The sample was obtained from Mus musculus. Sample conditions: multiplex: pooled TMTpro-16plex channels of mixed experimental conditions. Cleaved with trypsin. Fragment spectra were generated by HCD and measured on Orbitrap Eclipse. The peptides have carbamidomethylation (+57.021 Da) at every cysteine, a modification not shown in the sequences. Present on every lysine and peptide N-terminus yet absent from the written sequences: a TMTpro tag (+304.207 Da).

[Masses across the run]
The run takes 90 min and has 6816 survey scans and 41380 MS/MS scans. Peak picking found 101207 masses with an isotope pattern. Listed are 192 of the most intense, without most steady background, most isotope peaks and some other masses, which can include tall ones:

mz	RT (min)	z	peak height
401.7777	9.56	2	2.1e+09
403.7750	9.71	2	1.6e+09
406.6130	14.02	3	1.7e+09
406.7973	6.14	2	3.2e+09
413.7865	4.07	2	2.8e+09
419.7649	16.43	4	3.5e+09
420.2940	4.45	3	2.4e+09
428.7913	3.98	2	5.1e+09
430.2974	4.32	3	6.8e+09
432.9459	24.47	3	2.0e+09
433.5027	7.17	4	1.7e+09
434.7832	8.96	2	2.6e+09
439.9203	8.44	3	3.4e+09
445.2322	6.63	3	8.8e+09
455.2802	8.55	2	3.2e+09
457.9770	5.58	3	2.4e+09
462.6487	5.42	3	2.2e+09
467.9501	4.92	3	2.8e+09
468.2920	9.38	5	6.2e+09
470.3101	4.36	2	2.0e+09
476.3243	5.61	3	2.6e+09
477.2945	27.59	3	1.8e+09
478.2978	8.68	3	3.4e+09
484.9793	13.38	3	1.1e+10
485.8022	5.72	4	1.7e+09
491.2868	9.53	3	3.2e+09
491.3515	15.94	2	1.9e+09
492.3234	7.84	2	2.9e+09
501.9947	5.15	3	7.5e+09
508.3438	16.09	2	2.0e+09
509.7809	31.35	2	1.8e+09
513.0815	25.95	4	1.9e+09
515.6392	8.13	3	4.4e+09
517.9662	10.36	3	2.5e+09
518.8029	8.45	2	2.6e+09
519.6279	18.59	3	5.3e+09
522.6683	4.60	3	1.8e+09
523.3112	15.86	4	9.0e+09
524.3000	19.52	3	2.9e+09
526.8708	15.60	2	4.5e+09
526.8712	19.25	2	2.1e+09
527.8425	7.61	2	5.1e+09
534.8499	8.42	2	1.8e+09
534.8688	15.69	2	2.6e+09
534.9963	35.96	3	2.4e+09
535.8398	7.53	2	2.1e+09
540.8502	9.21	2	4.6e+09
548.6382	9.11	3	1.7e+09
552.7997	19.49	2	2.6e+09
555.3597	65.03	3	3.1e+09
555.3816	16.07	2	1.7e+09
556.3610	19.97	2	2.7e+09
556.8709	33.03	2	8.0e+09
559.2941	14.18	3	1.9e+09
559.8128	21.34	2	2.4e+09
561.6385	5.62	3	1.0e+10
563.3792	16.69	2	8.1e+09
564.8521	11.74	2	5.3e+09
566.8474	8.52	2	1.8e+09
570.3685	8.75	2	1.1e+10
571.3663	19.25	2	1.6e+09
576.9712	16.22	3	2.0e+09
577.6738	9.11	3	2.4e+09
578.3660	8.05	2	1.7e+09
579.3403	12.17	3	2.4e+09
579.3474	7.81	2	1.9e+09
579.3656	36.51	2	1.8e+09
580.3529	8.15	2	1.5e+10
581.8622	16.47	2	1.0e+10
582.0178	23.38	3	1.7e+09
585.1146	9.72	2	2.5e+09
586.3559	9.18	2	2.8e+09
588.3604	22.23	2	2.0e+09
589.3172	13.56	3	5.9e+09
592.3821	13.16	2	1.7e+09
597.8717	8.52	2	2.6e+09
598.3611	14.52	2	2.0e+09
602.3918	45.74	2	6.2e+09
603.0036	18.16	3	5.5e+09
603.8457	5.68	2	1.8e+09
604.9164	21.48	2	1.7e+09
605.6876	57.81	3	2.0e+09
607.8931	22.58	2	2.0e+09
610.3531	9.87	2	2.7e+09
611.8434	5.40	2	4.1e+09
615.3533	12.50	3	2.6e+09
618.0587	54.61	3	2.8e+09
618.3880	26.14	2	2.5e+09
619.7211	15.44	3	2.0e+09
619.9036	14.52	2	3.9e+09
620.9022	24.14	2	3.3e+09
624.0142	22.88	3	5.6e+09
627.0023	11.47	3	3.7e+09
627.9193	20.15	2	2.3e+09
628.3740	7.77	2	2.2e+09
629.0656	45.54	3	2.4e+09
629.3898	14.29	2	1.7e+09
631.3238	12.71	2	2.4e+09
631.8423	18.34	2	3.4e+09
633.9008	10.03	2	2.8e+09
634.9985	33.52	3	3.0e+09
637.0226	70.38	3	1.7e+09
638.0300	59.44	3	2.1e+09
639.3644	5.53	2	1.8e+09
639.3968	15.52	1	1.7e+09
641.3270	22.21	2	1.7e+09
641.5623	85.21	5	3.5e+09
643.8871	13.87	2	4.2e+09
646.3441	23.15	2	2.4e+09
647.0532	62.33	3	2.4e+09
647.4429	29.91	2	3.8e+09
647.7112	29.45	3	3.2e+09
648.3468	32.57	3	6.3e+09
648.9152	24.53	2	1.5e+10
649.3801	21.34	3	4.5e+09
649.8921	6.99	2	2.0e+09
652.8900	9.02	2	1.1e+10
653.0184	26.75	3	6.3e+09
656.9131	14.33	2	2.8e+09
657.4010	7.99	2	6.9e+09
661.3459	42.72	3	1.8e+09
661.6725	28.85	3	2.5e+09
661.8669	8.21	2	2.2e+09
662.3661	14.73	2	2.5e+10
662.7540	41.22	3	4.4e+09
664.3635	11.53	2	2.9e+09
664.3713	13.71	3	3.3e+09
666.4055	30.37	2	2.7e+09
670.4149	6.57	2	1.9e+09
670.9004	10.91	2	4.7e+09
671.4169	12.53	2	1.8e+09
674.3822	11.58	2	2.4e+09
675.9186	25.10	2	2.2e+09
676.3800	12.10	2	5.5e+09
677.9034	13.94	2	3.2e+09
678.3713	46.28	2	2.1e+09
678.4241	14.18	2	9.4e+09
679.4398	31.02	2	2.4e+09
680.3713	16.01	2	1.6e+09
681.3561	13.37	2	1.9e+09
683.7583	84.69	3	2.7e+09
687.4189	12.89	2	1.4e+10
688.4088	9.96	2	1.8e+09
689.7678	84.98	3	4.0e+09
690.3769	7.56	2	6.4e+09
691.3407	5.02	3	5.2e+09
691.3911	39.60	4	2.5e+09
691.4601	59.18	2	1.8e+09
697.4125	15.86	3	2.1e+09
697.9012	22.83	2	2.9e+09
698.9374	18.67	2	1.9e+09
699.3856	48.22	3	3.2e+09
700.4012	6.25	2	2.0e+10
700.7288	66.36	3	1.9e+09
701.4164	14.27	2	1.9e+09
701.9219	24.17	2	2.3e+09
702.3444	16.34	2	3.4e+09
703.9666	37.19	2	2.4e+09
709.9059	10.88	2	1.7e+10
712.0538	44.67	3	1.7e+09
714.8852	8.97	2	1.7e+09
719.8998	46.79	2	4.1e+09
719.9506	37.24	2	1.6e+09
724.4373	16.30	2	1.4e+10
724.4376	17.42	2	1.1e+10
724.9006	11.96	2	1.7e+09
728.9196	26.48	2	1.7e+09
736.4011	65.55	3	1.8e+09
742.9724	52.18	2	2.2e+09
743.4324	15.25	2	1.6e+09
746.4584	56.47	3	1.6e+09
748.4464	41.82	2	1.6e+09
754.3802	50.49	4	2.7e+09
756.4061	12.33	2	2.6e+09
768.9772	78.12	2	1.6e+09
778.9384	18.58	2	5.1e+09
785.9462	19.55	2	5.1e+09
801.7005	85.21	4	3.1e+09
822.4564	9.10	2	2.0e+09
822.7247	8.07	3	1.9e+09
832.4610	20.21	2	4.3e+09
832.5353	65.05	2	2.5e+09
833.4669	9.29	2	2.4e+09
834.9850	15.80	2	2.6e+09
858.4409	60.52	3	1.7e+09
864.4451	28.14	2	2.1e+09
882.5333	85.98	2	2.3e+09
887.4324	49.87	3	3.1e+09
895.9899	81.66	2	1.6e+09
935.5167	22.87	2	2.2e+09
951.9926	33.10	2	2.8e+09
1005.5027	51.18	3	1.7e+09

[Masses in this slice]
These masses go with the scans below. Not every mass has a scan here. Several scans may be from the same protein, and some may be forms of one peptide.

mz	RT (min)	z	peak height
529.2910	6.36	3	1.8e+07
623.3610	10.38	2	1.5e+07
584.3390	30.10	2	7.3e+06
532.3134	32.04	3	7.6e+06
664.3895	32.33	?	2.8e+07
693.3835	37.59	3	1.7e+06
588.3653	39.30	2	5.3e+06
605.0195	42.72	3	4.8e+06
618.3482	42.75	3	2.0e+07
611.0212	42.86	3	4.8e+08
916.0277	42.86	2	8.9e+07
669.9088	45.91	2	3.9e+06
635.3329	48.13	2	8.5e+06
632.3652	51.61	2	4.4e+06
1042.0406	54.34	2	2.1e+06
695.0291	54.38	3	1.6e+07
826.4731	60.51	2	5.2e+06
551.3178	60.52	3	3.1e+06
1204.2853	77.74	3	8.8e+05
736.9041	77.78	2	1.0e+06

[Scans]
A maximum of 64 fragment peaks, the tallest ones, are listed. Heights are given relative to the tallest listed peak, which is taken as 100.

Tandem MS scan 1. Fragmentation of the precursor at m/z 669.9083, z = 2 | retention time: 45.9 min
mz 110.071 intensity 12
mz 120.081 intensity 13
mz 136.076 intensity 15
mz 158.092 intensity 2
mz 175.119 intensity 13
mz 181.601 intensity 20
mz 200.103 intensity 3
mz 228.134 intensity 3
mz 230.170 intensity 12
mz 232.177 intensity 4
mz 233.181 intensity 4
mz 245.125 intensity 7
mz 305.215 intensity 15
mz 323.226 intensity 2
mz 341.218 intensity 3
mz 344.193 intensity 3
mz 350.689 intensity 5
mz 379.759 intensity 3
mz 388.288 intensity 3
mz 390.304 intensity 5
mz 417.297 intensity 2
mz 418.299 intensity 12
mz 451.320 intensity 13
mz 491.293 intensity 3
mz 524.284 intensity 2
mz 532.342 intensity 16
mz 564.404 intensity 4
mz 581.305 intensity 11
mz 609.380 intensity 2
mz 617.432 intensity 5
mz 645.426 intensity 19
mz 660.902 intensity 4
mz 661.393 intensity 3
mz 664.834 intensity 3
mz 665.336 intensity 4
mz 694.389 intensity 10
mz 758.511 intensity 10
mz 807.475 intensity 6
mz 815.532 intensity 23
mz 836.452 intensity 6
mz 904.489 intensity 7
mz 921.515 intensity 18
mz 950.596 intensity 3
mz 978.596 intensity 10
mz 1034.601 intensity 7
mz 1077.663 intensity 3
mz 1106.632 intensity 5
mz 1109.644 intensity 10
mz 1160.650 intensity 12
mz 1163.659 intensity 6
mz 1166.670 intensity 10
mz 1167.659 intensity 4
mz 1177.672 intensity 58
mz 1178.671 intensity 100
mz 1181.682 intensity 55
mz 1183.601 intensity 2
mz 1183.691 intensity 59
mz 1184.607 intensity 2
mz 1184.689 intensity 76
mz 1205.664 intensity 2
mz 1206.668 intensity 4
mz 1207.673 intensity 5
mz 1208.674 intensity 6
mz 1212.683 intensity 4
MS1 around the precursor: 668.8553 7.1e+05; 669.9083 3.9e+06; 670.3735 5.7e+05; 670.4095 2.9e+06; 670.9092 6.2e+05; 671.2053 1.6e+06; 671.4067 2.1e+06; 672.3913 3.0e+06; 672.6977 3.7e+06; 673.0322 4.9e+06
ID: LNLIGYVSR (prob. 0.99)
Protein: Biliverdin reductase A (Blvra, Q9CY64)
Fragment ions: {"175.12": "y1", "524.28": "y4", "581.31": "y5", "694.39": "y6", "807.48": "y7", "921.52": "y8", "418.30": "b1", "532.34": "b2", "645.43": "b3", "758.51": "b4", "815.53": "b5", "978.60": "b6", "1077.66": "b7", "158.09": "y1-NH3", "245.13": "y2-NH3", "344.19": "y3-NH3", "904.49": "y8-NH3", "390.30": "a1", "617.43": "a3", "950.60": "a6", "660.90": "p-H2O²⁺", "661.39": "p-NH3²⁺", "341.22": "NLI internal", "136.08": "imm(Y)", "305.22": "tag ion"}

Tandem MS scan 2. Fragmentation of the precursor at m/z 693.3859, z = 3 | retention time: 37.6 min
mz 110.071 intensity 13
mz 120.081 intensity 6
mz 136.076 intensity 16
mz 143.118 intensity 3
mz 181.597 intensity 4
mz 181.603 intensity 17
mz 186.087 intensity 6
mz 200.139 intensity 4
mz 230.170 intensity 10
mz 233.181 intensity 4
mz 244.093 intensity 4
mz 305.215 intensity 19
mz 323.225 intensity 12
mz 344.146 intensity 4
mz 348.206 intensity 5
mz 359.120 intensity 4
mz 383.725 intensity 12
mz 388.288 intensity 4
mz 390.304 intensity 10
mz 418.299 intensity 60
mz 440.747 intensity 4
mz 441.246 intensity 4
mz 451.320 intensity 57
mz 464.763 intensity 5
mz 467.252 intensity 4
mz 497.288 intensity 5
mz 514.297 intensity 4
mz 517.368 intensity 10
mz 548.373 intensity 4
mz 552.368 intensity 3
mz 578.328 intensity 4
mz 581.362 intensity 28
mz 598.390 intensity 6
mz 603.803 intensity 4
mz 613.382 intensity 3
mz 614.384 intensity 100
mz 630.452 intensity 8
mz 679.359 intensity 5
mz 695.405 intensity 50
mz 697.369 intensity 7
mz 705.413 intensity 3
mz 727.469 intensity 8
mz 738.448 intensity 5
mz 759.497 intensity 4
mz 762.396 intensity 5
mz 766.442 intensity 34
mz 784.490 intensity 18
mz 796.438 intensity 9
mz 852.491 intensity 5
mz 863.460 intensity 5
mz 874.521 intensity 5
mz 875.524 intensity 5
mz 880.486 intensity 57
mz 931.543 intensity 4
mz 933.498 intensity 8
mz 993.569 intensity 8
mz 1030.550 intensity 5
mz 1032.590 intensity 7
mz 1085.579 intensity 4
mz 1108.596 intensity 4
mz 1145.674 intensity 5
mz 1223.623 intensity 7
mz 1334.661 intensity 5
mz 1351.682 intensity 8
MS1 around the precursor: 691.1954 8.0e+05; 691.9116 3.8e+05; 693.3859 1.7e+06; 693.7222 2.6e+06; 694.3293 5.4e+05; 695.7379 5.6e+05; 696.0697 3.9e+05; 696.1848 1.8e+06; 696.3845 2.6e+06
ID: IYNANIDDAGIYK (prob. 0.99)
Protein: Neural cell adhesion molecule 1 (Ncam1, P13595)
Fragment ions: {"451.32": "y1", "614.38": "y2", "727.47": "y3", "784.49": "y4", "1085.58": "y7", "418.30": "b1", "581.36": "b2", "695.41": "b3", "766.44": "b4", "880.49": "b5", "993.57": "b6", "1108.60": "b7", "1223.62": "b8", "1351.68": "b10", "863.46": "b5-NH3", "1334.66": "b10-NH3", "390.30": "a1", "738.45": "a4", "852.49": "a5", "186.09": "NA internal", "244.09": "DAG internal", "344.15": "IDD internal", "359.12": "DDAG internal", "136.08": "imm(Y)", "305.22": "tag ion"}

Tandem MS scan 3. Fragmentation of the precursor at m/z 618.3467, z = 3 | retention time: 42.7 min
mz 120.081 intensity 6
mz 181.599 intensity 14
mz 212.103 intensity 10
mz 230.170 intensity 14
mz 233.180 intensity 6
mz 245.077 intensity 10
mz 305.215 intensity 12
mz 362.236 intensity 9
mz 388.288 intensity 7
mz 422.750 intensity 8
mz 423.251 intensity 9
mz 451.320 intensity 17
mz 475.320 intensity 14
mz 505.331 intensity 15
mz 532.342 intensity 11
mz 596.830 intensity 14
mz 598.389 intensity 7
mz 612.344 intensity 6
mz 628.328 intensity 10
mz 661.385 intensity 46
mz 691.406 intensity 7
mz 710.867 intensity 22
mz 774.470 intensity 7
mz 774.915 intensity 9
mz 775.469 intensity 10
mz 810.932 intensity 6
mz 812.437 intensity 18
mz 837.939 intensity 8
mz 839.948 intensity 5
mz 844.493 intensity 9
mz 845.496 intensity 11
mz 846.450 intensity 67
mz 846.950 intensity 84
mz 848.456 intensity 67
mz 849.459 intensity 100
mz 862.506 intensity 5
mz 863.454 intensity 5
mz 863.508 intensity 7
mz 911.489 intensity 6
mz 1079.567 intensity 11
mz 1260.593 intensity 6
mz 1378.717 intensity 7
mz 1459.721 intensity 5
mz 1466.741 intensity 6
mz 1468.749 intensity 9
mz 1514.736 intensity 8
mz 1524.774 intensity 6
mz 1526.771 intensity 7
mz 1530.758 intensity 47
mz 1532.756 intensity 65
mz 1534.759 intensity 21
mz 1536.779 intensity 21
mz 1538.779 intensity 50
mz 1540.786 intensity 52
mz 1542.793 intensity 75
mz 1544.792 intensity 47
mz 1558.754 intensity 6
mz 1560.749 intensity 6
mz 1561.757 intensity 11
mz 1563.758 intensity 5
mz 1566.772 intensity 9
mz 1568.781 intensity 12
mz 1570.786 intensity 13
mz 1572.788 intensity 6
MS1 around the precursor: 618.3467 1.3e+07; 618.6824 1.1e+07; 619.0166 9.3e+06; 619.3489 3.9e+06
ID: GLGEISAATEFK + a sodium ion in place of a proton (+21.982 Da) (site open) (prob. 0.40) / anything else (prob. 0.60)
Protein: Neural cell adhesion molecule 1 (Ncam1, P13595), if the peptide is right
Fragment ions: {"451.32": "y1", "598.39": "y2", "1079.57": "y7", "596.83": "y8²⁺", "1378.72": "y10", "362.24": "b1", "475.32": "b2", "532.34": "b3", "661.39": "b4", "774.47": "b5", "612.34": "p-H2O³⁺", "120.08": "imm(F)", "305.22": "tag ion"}

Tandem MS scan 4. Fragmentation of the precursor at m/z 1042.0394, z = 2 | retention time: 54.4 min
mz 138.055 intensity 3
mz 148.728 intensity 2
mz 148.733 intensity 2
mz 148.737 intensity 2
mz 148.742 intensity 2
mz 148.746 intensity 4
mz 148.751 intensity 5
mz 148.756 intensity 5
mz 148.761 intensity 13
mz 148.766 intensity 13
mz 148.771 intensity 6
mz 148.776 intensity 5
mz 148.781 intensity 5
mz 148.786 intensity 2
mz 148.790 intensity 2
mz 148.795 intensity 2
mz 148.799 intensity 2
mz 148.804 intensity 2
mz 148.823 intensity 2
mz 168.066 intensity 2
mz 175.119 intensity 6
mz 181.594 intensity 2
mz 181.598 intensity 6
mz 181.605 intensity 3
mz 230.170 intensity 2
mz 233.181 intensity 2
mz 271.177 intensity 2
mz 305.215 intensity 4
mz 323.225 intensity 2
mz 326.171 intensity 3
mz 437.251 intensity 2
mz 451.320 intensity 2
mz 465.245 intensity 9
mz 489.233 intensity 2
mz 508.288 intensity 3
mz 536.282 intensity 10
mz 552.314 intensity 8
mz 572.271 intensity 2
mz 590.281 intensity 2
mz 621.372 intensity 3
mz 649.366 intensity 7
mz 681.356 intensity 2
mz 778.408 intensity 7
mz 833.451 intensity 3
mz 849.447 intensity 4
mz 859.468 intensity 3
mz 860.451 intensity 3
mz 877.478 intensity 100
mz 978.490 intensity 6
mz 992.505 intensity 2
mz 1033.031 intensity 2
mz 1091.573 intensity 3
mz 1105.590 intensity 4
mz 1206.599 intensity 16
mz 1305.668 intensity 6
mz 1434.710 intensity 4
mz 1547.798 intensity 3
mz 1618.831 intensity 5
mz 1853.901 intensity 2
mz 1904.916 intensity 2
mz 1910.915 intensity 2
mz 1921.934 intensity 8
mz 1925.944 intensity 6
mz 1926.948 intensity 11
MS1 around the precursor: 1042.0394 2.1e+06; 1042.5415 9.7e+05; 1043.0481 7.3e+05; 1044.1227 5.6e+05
ID: CAIEAELDPVEYTLR (prob. 0.99)
Protein: Ribonuclease P protein subunit p20 (Pop7, Q9DCH2)
Fragment ions: {"175.12": "y1", "552.31": "y4", "681.36": "y5", "877.48": "y7", "992.51": "y8", "1105.59": "y9", "1305.67": "y11", "1434.71": "y12", "1547.80": "y13", "1618.83": "y14", "465.25": "b1", "536.28": "b2", "649.37": "b3", "778.41": "b4", "849.45": "b5", "978.49": "b6", "1091.57": "b7", "1206.60": "b8", "271.18": "y2-NH3", "859.47": "y7-H2O", "860.45": "y7-NH3", "437.25": "a1", "508.29": "a2", "621.37": "a3", "1033.03": "p-H2O²⁺", "326.17": "LDP internal", "489.23": "PVEY internal", "590.28": "PVEYT internal", "305.22": "tag ion"}

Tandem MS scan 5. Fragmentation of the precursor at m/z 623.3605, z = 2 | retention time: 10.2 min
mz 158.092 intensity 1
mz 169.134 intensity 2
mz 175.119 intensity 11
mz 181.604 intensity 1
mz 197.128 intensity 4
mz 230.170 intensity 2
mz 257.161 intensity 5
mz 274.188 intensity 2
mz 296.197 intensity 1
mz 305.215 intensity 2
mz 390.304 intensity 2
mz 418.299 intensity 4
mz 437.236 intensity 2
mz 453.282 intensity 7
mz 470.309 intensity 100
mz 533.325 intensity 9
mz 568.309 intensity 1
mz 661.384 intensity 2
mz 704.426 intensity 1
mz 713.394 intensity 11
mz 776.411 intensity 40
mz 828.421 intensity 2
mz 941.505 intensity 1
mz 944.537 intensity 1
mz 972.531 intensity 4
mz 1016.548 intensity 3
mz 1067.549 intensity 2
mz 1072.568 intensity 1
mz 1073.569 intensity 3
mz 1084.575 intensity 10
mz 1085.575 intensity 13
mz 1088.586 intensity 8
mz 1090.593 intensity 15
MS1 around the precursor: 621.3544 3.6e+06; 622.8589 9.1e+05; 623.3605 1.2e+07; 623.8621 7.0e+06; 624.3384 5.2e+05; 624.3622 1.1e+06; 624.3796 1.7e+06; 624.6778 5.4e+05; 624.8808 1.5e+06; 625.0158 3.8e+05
ID: LDQDPVVR (prob. 0.99)
Protein: Heat shock protein 105 kDa (Hsph1, Q61699)
Fragment ions: {"175.12": "y1", "274.19": "y2", "470.31": "y4", "713.39": "y6", "828.42": "y7", "418.30": "b1", "533.33": "b2", "661.38": "b3", "776.41": "b4", "972.53": "b6", "158.09": "y1-NH3", "257.16": "y2-NH3", "453.28": "y4-NH3", "568.31": "y5-NH3", "390.30": "a1", "944.54": "a6", "169.13": "PV-CO internal", "197.13": "PV internal", "296.20": "PVV internal", "305.22": "tag ion"}

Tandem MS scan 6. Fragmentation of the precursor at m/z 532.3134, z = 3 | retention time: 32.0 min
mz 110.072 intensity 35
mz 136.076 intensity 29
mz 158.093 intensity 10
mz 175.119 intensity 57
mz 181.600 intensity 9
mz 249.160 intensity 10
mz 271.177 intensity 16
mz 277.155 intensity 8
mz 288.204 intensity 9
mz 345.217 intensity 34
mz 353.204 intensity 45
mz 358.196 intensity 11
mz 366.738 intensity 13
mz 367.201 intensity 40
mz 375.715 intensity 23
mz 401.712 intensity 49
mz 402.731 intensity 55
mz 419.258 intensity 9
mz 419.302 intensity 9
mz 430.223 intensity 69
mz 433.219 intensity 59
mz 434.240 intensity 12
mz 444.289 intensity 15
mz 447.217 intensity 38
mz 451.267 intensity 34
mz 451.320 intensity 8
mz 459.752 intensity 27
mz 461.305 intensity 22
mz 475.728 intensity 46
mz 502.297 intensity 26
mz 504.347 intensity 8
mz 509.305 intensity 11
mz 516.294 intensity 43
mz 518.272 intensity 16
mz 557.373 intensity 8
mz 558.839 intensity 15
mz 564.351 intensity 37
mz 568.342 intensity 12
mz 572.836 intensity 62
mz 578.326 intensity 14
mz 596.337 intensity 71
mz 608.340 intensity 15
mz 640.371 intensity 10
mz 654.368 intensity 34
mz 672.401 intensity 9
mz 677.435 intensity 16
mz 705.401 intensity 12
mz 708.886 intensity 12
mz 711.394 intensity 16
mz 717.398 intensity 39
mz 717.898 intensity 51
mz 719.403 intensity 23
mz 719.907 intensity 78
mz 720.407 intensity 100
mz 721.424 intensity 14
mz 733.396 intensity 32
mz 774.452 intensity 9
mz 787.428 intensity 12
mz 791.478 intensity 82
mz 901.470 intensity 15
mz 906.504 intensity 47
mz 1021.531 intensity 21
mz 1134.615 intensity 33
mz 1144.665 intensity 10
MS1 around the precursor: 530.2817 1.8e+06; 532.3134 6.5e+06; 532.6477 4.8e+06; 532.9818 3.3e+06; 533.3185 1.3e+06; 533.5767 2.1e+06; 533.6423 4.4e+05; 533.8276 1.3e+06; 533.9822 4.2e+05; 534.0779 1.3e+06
ID: RLDDNLLYLR (prob. 0.99)
Protein: Large ribosomal subunit protein bL19m (Mrpl19, Q9D338)
Fragment ions: {"175.12": "y1", "288.20": "y2", "451.27": "y3", "564.35": "y4", "677.44": "y5", "791.48": "y6", "906.50": "y7", "1021.53": "y8", "1134.62": "y9", "345.22": "b3²⁺", "402.73": "b4²⁺", "459.75": "b5²⁺", "516.29": "b6²⁺", "1144.67": "b7", "572.84": "b7²⁺", "654.37": "b8²⁺", "158.09": "y1-NH3", "271.18": "y2-NH3", "434.24": "y3-NH3", "774.45": "y6-NH3", "557.37": "b2-NH3", "672.40": "b3-NH3", "787.43": "b4-NH3", "901.47": "b5-NH3", "136.08": "imm(Y)"}

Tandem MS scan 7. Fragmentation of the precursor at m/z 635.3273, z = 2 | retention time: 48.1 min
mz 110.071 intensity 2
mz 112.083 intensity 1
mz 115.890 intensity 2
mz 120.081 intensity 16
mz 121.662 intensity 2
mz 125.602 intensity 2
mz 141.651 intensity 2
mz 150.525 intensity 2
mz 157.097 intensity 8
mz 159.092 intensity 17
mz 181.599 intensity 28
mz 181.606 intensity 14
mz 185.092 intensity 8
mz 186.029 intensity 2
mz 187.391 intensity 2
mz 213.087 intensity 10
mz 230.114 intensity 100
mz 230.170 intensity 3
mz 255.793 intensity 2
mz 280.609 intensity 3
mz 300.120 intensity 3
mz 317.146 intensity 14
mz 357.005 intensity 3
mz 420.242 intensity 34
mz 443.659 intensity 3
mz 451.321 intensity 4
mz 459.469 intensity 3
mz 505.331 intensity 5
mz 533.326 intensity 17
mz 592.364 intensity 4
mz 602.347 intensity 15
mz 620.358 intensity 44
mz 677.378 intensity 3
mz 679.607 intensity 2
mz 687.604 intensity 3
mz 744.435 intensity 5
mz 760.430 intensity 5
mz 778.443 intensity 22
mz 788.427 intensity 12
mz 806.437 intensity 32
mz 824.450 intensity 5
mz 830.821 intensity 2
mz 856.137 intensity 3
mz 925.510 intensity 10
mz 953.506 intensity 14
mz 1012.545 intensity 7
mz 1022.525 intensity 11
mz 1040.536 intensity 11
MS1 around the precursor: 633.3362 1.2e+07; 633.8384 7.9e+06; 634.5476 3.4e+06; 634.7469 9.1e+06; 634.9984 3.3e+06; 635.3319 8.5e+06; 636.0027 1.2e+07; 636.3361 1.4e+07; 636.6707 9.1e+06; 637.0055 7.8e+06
ID: DISWFSPN (prob. 0.99)
Protein: Neural cell adhesion molecule 1 (Ncam1, P13595)
Fragment ions: {"230.11": "y2", "317.15": "y3", "420.24": "b1", "533.33": "b2", "620.36": "b3", "806.44": "b4", "953.51": "b5", "1040.54": "b6", "213.09": "y2-NH3", "300.12": "y3-NH3", "602.35": "b3-H2O", "788.43": "b4-H2O", "1022.53": "b6-H2O", "505.33": "a2", "592.36": "a3", "778.44": "a4", "925.51": "a5", "1012.55": "a6", "157.10": "SP-CO internal", "185.09": "SP internal", "120.08": "imm(F)", "159.09": "imm(W)"}

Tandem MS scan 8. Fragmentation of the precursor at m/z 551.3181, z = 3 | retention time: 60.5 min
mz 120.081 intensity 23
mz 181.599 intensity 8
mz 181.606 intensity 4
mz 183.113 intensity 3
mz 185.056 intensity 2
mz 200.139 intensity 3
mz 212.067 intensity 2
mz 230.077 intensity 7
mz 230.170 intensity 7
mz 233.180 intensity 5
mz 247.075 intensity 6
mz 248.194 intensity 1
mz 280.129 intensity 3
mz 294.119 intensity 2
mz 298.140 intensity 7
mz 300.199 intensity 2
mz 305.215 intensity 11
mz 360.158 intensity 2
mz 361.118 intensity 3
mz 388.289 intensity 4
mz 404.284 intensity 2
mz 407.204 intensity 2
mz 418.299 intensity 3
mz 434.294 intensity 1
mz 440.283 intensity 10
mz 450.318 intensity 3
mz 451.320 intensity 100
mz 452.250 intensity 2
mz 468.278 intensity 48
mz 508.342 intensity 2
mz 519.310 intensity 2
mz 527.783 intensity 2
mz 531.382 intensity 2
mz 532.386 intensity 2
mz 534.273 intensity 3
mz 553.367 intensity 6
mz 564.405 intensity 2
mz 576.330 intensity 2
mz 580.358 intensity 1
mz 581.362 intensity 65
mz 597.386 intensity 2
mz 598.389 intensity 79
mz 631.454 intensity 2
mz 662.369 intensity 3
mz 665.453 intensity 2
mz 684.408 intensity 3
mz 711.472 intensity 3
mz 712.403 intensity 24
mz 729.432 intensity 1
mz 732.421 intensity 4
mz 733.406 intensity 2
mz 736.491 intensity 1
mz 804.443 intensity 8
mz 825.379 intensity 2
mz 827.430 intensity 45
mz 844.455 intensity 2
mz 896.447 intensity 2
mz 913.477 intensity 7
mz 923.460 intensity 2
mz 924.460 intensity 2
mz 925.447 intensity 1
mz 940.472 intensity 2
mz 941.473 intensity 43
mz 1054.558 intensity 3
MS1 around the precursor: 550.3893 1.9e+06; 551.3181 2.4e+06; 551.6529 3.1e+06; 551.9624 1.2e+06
ID: YLMDNLFK (prob. 0.99)
Protein: BCL2/adenovirus E1B 19 kDa protein-interacting protein 2 (Bnip2, O54940)
Fragment ions: {"451.32": "y1", "598.39": "y2", "711.47": "y3", "468.28": "b1", "581.36": "b2", "712.40": "b3", "827.43": "b4", "941.47": "b5", "1054.56": "b6", "434.29": "y1-NH3", "527.78": "y6-NH3²⁺", "923.46": "b5-H2O", "440.28": "a1", "553.37": "a2", "684.41": "a3", "913.48": "a5", "230.08": "DN internal", "247.08": "MD internal", "360.16": "LMD internal", "361.12": "MDN internal", "120.08": "imm(F)", "305.22": "tag ion", "924.46": "b5-H2O 13C"}

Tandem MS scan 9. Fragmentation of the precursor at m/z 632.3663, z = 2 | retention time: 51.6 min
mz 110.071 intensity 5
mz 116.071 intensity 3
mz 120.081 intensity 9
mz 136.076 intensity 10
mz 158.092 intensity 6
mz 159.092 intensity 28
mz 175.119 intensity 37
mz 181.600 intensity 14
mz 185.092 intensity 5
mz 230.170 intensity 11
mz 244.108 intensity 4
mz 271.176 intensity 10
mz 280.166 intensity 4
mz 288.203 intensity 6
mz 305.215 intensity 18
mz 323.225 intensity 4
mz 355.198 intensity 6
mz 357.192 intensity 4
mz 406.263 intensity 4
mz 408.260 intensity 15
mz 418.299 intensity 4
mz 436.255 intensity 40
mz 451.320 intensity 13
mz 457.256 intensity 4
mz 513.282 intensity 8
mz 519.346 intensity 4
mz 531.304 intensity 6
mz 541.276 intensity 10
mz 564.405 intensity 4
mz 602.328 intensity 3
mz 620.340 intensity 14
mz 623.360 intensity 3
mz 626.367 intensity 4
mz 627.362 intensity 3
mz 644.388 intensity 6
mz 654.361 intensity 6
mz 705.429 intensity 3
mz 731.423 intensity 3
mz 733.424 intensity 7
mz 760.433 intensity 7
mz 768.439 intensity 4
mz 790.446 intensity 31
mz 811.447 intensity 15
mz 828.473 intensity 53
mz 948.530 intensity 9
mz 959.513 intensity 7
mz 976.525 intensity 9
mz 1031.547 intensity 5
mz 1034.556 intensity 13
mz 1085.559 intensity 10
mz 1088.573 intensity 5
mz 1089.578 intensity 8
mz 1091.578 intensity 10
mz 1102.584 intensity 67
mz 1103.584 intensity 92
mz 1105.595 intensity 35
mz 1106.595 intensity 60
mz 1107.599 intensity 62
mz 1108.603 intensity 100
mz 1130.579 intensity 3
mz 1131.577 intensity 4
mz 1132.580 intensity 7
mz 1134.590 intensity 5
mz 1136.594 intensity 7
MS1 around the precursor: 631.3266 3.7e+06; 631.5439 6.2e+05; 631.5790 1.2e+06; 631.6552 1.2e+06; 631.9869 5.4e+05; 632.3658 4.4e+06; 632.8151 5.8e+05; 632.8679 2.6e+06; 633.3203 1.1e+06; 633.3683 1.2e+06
ID: MPSLGWLR (prob. 0.99)
Protein: BCL2/adenovirus E1B 19 kDa protein-interacting protein 2 (Bnip2, O54940)
Fragment ions: {"175.12": "y1", "288.20": "y2", "531.30": "y4", "644.39": "y5", "731.42": "y6", "828.47": "y7", "436.26": "b1", "620.34": "b3", "733.42": "b4", "790.45": "b5", "976.53": "b6", "158.09": "y1-NH3", "271.18": "y2-NH3", "457.26": "y3-NH3", "627.36": "y5-NH3", "811.45": "y7-NH3", "602.33": "b3-H2O", "408.26": "a1", "705.43": "a4", "948.53": "a6", "623.36": "p-H2O²⁺", "355.20": "PSLG internal", "357.19": "LGW internal", "541.28": "PSLGW internal", "654.36": "PSLGWL internal", "159.09": "imm(W)", "305.22": "tag ion"}

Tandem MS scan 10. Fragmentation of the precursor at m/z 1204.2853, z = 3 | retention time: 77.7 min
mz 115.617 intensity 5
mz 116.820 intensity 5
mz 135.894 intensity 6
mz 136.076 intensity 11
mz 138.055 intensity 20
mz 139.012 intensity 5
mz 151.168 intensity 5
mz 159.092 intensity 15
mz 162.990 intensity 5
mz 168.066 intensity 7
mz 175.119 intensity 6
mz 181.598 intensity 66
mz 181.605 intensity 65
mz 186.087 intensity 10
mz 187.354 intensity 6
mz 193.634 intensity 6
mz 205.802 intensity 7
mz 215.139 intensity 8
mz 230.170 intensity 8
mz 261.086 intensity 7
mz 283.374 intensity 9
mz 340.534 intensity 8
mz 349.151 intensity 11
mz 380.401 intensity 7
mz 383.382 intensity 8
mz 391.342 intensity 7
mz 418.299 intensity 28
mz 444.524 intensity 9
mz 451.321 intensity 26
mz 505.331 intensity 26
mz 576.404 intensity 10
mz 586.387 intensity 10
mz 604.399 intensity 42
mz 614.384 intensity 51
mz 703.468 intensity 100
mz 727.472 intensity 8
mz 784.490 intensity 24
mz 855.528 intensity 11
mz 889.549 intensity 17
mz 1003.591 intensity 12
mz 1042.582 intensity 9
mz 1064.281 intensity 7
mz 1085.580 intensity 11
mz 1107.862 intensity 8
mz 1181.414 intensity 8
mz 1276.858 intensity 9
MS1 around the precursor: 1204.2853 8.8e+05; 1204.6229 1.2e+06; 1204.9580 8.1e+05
Relative to scan 2, this peptide measures about 1532.70 Da heavier. Shared peaks include that scan's b1, y1, y2, y3, y4 and y7.
ID: ISVVWNDDDSSTLTIYNANIDDAGIYK (prob. 0.90)
Protein: Neural cell adhesion molecule 1 (Ncam1, P13595)
Fragment ions: {"451.32": "y1", "614.38": "y2", "727.47": "y3", "784.49": "y4", "855.53": "y5", "1085.58": "y7", "418.30": "b1", "505.33": "b2", "604.40": "b3", "703.47": "b4", "889.55": "b5", "1003.59": "b6", "586.39": "b3-H2O", "576.40": "a3", "186.09": "NA internal", "215.14": "TL internal", "349.15": "YNA internal", "136.08": "imm(Y)", "159.09": "imm(W)"}

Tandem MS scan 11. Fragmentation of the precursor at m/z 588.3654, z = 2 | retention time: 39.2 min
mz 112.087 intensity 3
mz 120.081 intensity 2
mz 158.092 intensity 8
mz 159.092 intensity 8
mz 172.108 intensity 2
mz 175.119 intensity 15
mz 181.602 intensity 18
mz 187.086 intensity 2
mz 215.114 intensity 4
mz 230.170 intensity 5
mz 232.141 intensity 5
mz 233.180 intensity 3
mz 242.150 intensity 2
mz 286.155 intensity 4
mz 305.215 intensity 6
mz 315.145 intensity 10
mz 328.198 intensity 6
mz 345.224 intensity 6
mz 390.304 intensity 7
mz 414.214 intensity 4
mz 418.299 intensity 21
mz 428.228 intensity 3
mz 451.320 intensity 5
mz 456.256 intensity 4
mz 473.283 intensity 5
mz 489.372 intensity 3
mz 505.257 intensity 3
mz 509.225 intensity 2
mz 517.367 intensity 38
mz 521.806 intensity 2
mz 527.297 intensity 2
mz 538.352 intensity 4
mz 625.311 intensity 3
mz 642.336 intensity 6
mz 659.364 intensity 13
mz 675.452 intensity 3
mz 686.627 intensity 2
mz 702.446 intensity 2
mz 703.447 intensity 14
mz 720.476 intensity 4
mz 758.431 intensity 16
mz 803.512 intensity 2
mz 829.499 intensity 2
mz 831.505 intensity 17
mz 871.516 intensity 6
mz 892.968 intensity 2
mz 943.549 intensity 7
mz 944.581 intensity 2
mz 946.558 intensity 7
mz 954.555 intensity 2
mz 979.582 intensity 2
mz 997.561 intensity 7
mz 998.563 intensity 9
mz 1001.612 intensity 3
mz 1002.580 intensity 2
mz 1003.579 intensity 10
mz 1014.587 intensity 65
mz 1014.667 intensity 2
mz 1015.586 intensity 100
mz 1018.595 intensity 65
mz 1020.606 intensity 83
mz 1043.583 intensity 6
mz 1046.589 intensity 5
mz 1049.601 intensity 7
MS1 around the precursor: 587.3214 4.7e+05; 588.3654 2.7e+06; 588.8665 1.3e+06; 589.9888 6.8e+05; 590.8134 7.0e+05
ID: LVWQLGR (prob. 0.99)
Protein: Heat shock protein 105 kDa (Hsph1, Q61699)
Fragment ions: {"175.12": "y1", "232.14": "y2", "345.22": "y3", "473.28": "y4", "659.36": "y5", "758.43": "y6", "418.30": "b1", "517.37": "b2", "703.45": "b3", "831.51": "b4", "944.58": "b5", "1001.61": "b6", "158.09": "y1-NH3", "215.11": "y2-NH3", "328.20": "y3-NH3", "456.26": "y4-NH3", "642.34": "y5-NH3", "390.30": "a1", "489.37": "a2", "675.45": "a3", "803.51": "a4", "414.21": "VWQ internal", "428.23": "WQL internal", "527.30": "VWQL internal", "112.09": "imm(R-NH3)", "159.09": "imm(W)", "305.22": "tag ion"}

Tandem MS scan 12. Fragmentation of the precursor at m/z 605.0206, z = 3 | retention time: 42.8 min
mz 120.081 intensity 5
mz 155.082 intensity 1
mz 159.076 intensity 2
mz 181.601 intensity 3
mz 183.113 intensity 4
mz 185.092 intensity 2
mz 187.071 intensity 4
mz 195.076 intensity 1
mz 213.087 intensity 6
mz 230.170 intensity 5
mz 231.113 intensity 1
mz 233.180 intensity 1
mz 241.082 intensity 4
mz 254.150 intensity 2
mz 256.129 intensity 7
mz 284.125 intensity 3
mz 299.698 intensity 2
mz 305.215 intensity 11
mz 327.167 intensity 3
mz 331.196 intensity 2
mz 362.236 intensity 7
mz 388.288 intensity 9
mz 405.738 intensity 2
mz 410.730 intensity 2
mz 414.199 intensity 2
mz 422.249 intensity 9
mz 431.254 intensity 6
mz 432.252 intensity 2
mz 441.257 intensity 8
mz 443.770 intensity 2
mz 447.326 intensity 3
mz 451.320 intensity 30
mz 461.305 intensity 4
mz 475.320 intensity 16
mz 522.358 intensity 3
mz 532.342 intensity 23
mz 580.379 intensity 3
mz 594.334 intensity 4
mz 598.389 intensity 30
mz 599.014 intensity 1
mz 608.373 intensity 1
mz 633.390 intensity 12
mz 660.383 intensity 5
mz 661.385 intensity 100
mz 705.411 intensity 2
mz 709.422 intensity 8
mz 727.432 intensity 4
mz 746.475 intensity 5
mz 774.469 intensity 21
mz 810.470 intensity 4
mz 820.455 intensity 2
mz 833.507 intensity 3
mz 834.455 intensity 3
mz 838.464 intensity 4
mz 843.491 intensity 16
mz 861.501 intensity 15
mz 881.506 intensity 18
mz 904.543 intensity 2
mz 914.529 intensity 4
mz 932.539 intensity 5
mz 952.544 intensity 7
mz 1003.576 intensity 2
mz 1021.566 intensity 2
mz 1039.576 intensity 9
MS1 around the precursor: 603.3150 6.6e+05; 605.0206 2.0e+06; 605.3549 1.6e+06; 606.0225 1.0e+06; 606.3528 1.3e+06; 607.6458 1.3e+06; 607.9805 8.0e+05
ID: GLGEISAAT(-h2o)EFK (prob. 0.85) / anything else (prob. 0.15)
Protein: Neural cell adhesion molecule 1 (Ncam1, P13595)
Fragment ions: {"451.32": "y1", "598.39": "y2", "299.70": "y2²⁺", "727.43": "y3", "810.47": "y4", "405.74": "y4²⁺", "881.51": "y5", "441.26": "y5²⁺", "952.54": "y6", "1039.58": "y7", "362.24": "b1", "475.32": "b2", "532.34": "b3", "661.39": "b4", "774.47": "b5", "861.50": "b6", "932.54": "b7", "1003.58": "b8", "580.38": "y2-H2O", "709.42": "y3-H2O", "432.25": "y5-H2O²⁺", "1021.57": "y7-H2O", "843.49": "b6-H2O", "914.53": "b7-H2O", "447.33": "a2", "633.39": "a4", "746.48": "a5", "833.51": "a6", "904.54": "a7", "599.01": "p-H2O³⁺", "155.08": "AT(-h2o) internal", "159.08": "SA internal", "185.09": "T(-h2o)E-CO internal", "187.07": "GE internal", "195.08": "T(-h2o)E-H2O internal", "213.09": "T(-h2o)E internal", "284.13": "AT(-h2o)E internal", "120.08": "imm(F)", "305.22": "tag ion"}

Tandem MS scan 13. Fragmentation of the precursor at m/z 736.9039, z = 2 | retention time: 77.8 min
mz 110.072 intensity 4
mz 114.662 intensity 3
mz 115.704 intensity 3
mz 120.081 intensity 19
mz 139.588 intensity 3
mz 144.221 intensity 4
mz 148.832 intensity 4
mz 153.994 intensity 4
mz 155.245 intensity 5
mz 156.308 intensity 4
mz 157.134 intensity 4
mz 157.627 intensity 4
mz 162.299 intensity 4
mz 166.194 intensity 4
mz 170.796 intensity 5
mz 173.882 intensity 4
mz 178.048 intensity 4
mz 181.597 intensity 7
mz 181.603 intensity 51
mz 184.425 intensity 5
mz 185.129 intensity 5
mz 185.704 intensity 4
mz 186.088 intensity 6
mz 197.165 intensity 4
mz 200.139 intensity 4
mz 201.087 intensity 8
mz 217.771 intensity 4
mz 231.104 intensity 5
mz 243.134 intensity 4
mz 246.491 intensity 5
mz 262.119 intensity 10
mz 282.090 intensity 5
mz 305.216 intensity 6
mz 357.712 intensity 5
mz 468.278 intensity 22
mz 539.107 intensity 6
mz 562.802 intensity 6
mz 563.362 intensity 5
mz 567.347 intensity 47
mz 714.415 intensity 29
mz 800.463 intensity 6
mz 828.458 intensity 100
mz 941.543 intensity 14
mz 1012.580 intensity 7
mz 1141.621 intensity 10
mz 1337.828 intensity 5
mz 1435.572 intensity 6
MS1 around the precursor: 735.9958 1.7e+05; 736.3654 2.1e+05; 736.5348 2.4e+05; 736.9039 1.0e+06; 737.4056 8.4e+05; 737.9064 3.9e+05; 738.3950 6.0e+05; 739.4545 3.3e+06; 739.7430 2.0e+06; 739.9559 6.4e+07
ID: YVFNLAELAE (prob. 0.99)
Protein: BCL2/adenovirus E1B 19 kDa protein-interacting protein 2 (Bnip2, O54940)
Fragment ions: {"468.28": "b1", "567.35": "b2", "714.42": "b3", "828.46": "b4", "941.54": "b5", "1012.58": "b6", "1141.62": "b7", "201.09": "y2-H2O", "800.46": "a4", "157.13": "LA-CO internal", "185.13": "LA internal", "243.13": "EL internal", "262.12": "FN internal", "120.08": "imm(F)", "305.22": "tag ion"}

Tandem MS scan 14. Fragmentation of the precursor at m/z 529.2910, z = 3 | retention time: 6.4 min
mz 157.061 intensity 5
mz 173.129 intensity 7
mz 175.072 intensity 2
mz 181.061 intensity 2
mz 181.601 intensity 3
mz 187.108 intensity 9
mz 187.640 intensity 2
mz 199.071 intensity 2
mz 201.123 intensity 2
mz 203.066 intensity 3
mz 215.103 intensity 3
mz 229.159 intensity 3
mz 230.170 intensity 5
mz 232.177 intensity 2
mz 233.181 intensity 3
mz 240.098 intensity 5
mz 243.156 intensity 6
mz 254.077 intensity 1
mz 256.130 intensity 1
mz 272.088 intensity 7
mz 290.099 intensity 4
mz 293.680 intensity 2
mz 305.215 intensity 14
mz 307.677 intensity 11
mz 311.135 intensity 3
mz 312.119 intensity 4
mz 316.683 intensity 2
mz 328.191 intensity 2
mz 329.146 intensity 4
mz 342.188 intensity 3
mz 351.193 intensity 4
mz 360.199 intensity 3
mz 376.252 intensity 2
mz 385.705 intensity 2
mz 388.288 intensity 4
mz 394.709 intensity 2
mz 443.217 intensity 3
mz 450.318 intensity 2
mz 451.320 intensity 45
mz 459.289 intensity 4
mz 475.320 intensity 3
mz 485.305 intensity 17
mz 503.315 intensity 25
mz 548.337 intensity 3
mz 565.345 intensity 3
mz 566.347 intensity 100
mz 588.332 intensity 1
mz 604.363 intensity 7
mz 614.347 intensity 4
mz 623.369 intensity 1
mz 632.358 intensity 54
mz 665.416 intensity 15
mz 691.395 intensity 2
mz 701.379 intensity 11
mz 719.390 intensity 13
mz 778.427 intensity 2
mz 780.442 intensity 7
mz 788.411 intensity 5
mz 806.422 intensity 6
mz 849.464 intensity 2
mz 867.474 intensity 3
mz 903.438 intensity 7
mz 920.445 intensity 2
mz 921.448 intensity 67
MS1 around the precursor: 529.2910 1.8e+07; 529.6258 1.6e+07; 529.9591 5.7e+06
ID: PTESSDVDK (prob. 0.99)
Protein: Heat shock protein 105 kDa (Hsph1, Q61699)
Fragment ions: {"451.32": "y1", "566.35": "y2", "665.42": "y3", "780.44": "y4", "867.47": "y5", "503.32": "b2", "632.36": "b3", "719.39": "b4", "806.42": "b5", "921.45": "b6", "548.34": "y2-H2O", "849.46": "y5-H2O", "485.31": "b2-H2O", "614.35": "b3-H2O", "701.38": "b4-H2O", "788.41": "b5-H2O", "903.44": "b6-H2O", "475.32": "a2", "604.36": "a3", "691.40": "a4", "778.43": "a5", "157.06": "SS-H2O internal", "175.07": "SS internal", "187.11": "DV-CO internal", "203.07": "SD internal", "215.10": "DV internal", "272.09": "SSD-H2O internal", "290.10": "SSD internal", "305.22": "tag ion"}

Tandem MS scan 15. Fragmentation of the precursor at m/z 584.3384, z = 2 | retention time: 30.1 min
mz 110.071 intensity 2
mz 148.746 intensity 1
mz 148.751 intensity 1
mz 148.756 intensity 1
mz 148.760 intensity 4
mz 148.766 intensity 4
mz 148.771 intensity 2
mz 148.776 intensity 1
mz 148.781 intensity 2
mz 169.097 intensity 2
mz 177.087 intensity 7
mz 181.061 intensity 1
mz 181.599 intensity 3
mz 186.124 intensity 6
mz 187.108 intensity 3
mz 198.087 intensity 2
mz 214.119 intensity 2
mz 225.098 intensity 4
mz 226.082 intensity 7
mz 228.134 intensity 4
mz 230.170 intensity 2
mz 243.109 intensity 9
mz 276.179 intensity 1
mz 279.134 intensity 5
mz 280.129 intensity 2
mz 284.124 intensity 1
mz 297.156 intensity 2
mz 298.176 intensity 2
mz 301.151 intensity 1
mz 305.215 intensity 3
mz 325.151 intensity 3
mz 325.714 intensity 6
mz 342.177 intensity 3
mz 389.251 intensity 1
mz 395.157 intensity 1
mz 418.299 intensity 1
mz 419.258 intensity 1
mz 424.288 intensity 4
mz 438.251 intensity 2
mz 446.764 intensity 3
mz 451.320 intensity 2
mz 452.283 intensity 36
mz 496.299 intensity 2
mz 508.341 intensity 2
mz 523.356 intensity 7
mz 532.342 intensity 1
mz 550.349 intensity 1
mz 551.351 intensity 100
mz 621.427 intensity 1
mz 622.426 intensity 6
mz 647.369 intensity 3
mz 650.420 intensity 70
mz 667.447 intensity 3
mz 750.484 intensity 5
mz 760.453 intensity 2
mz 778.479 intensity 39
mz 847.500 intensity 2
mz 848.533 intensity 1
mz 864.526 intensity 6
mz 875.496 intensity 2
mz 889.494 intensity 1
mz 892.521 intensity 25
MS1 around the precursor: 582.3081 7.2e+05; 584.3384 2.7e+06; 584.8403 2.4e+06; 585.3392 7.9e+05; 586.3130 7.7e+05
ID: FVVQNVSA (prob. 0.99)
Protein: Heat shock protein 105 kDa (Hsph1, Q61699)
Fragment ions: {"177.09": "y2", "452.28": "b1", "551.35": "b2", "650.42": "b3", "778.48": "b4", "892.52": "b5", "875.50": "b5-NH3", "424.29": "a1", "523.36": "a2", "622.43": "a3", "750.48": "a4", "864.53": "a5", "169.10": "VS-H2O internal", "186.12": "NV-CO internal", "187.11": "VS internal", "214.12": "NV internal", "228.13": "VQ internal", "243.11": "QN internal", "301.15": "NVS internal", "342.18": "VQN internal", "305.22": "tag ion"}

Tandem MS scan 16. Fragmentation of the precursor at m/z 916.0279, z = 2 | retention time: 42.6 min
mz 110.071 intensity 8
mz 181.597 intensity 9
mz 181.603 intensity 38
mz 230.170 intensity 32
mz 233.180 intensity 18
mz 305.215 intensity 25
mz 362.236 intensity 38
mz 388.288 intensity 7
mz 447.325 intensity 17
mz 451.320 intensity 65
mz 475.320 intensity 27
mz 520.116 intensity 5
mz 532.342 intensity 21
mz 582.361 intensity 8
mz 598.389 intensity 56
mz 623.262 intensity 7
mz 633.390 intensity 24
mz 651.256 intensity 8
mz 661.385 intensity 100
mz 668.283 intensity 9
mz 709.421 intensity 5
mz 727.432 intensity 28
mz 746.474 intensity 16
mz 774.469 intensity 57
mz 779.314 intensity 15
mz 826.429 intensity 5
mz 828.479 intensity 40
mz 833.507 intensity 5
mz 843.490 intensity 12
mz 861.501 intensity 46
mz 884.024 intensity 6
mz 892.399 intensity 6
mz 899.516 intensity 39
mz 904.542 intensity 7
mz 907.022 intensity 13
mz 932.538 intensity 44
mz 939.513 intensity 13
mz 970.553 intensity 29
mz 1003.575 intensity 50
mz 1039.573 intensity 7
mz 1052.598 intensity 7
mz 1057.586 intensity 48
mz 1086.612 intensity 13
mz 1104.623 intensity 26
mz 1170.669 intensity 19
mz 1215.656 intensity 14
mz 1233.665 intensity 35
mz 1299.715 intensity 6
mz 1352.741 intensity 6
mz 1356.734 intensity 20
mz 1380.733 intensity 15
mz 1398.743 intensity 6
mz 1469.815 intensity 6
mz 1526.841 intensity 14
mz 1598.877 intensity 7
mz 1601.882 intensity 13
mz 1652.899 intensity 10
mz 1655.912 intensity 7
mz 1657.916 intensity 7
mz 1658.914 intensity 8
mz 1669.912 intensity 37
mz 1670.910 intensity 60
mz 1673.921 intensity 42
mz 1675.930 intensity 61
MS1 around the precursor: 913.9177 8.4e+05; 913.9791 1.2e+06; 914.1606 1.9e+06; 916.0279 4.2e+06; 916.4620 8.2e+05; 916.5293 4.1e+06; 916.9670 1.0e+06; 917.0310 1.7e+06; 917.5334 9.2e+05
Against scan 12, this peptide measures about 18.00 Da heavier. The peaks in common include scan 12's b4, b5, b6, b7, b8, y1, y2 and y3. Moved by the same mass: that scan's y4 to 828.48, y5 to 899.52, y6 to 970.55, y7 to 1057.59.
ID: GLGEISAATEFK (prob. 0.99)
Protein: Neural cell adhesion molecule 1 (Ncam1, P13595)
Fragment ions: {"451.32": "y1", "598.39": "y2", "727.43": "y3", "828.48": "y4", "899.52": "y5", "970.55": "y6", "1057.59": "y7", "1170.67": "y8", "1299.72": "y9", "1356.73": "y10", "1469.82": "y11", "362.24": "b1", "475.32": "b2", "532.34": "b3", "661.39": "b4", "774.47": "b5", "861.50": "b6", "932.54": "b7", "1003.58": "b8", "1104.62": "b9", "1233.67": "b10", "1380.73": "b11", "709.42": "y3-H2O", "1039.57": "y7-H2O", "843.49": "b6-H2O", "1086.61": "b9-H2O", "1215.66": "b10-H2O", "447.33": "a2", "633.39": "a4", "746.47": "a5", "833.51": "a6", "904.54": "a7", "1352.74": "a11", "907.02": "p-H2O²⁺", "305.22": "tag ion"}

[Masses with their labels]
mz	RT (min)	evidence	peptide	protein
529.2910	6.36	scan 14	PTESSDVDK	Hsph1
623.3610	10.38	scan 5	LDQDPVVR	Hsph1
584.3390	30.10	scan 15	FVVQNVSA	Hsph1
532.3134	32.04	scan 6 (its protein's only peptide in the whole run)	RLDDNLLYLR	Mrpl19 (rests on one peptide)
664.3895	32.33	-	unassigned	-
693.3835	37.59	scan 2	IYNANIDDAGIYK	Ncam1
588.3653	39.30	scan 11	LVWQLGR	Hsph1
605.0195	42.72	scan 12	GLGEISAAT(-h2o)EFK	Ncam1
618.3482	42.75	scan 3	GLGEISAATEFK, carrying a sodium ion in place of a proton (+21.982 Da) at an undetermined site (only a guess)	Ncam1, if the peptide is right
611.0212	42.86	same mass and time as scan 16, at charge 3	GLGEISAATEFK	Ncam1
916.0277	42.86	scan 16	GLGEISAATEFK	Ncam1
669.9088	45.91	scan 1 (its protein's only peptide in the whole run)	LNLIGYVSR	Blvra (rests on one peptide)
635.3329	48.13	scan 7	DISWFSPN	Ncam1
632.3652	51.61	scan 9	MPSLGWLR	Bnip2
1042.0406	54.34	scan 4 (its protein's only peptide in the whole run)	CAIEAELDPVEYTLR	Pop7 (rests on one peptide)
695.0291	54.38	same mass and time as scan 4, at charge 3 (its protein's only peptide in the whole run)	CAIEAELDPVEYTLR	Pop7 (rests on one peptide)
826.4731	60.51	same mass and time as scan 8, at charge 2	YLMDNLFK	Bnip2
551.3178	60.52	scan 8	YLMDNLFK	Bnip2
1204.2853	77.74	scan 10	ISVVWNDDDSSTLTIYNANIDDAGIYK	Ncam1
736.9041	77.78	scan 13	YVFNLAELAE	Bnip2

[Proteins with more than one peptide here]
- Scans 2, 7, 10, 12 and 16: 4 peptides of Neural cell adhesion molecule 1 (Ncam1, P13595). These scans cover residues 51-58, 69-95 and 584-595 of its 1115 residues. Scan 3 may belong here too.
- Scans 5, 11, 14 and 15: 4 peptides of Heat shock protein 105 kDa (Hsph1, Q61699). These scans cover residues 462-469, 522-530, 603-609 and 775-782 of its 858 residues.
- Scans 8, 9 and 13: 3 peptides of BCL2/adenovirus E1B 19 kDa protein-interacting protein 2 (Bnip2, O54940). These scans cover residues 185-192, 220-227 and 274-283 of its 326 residues.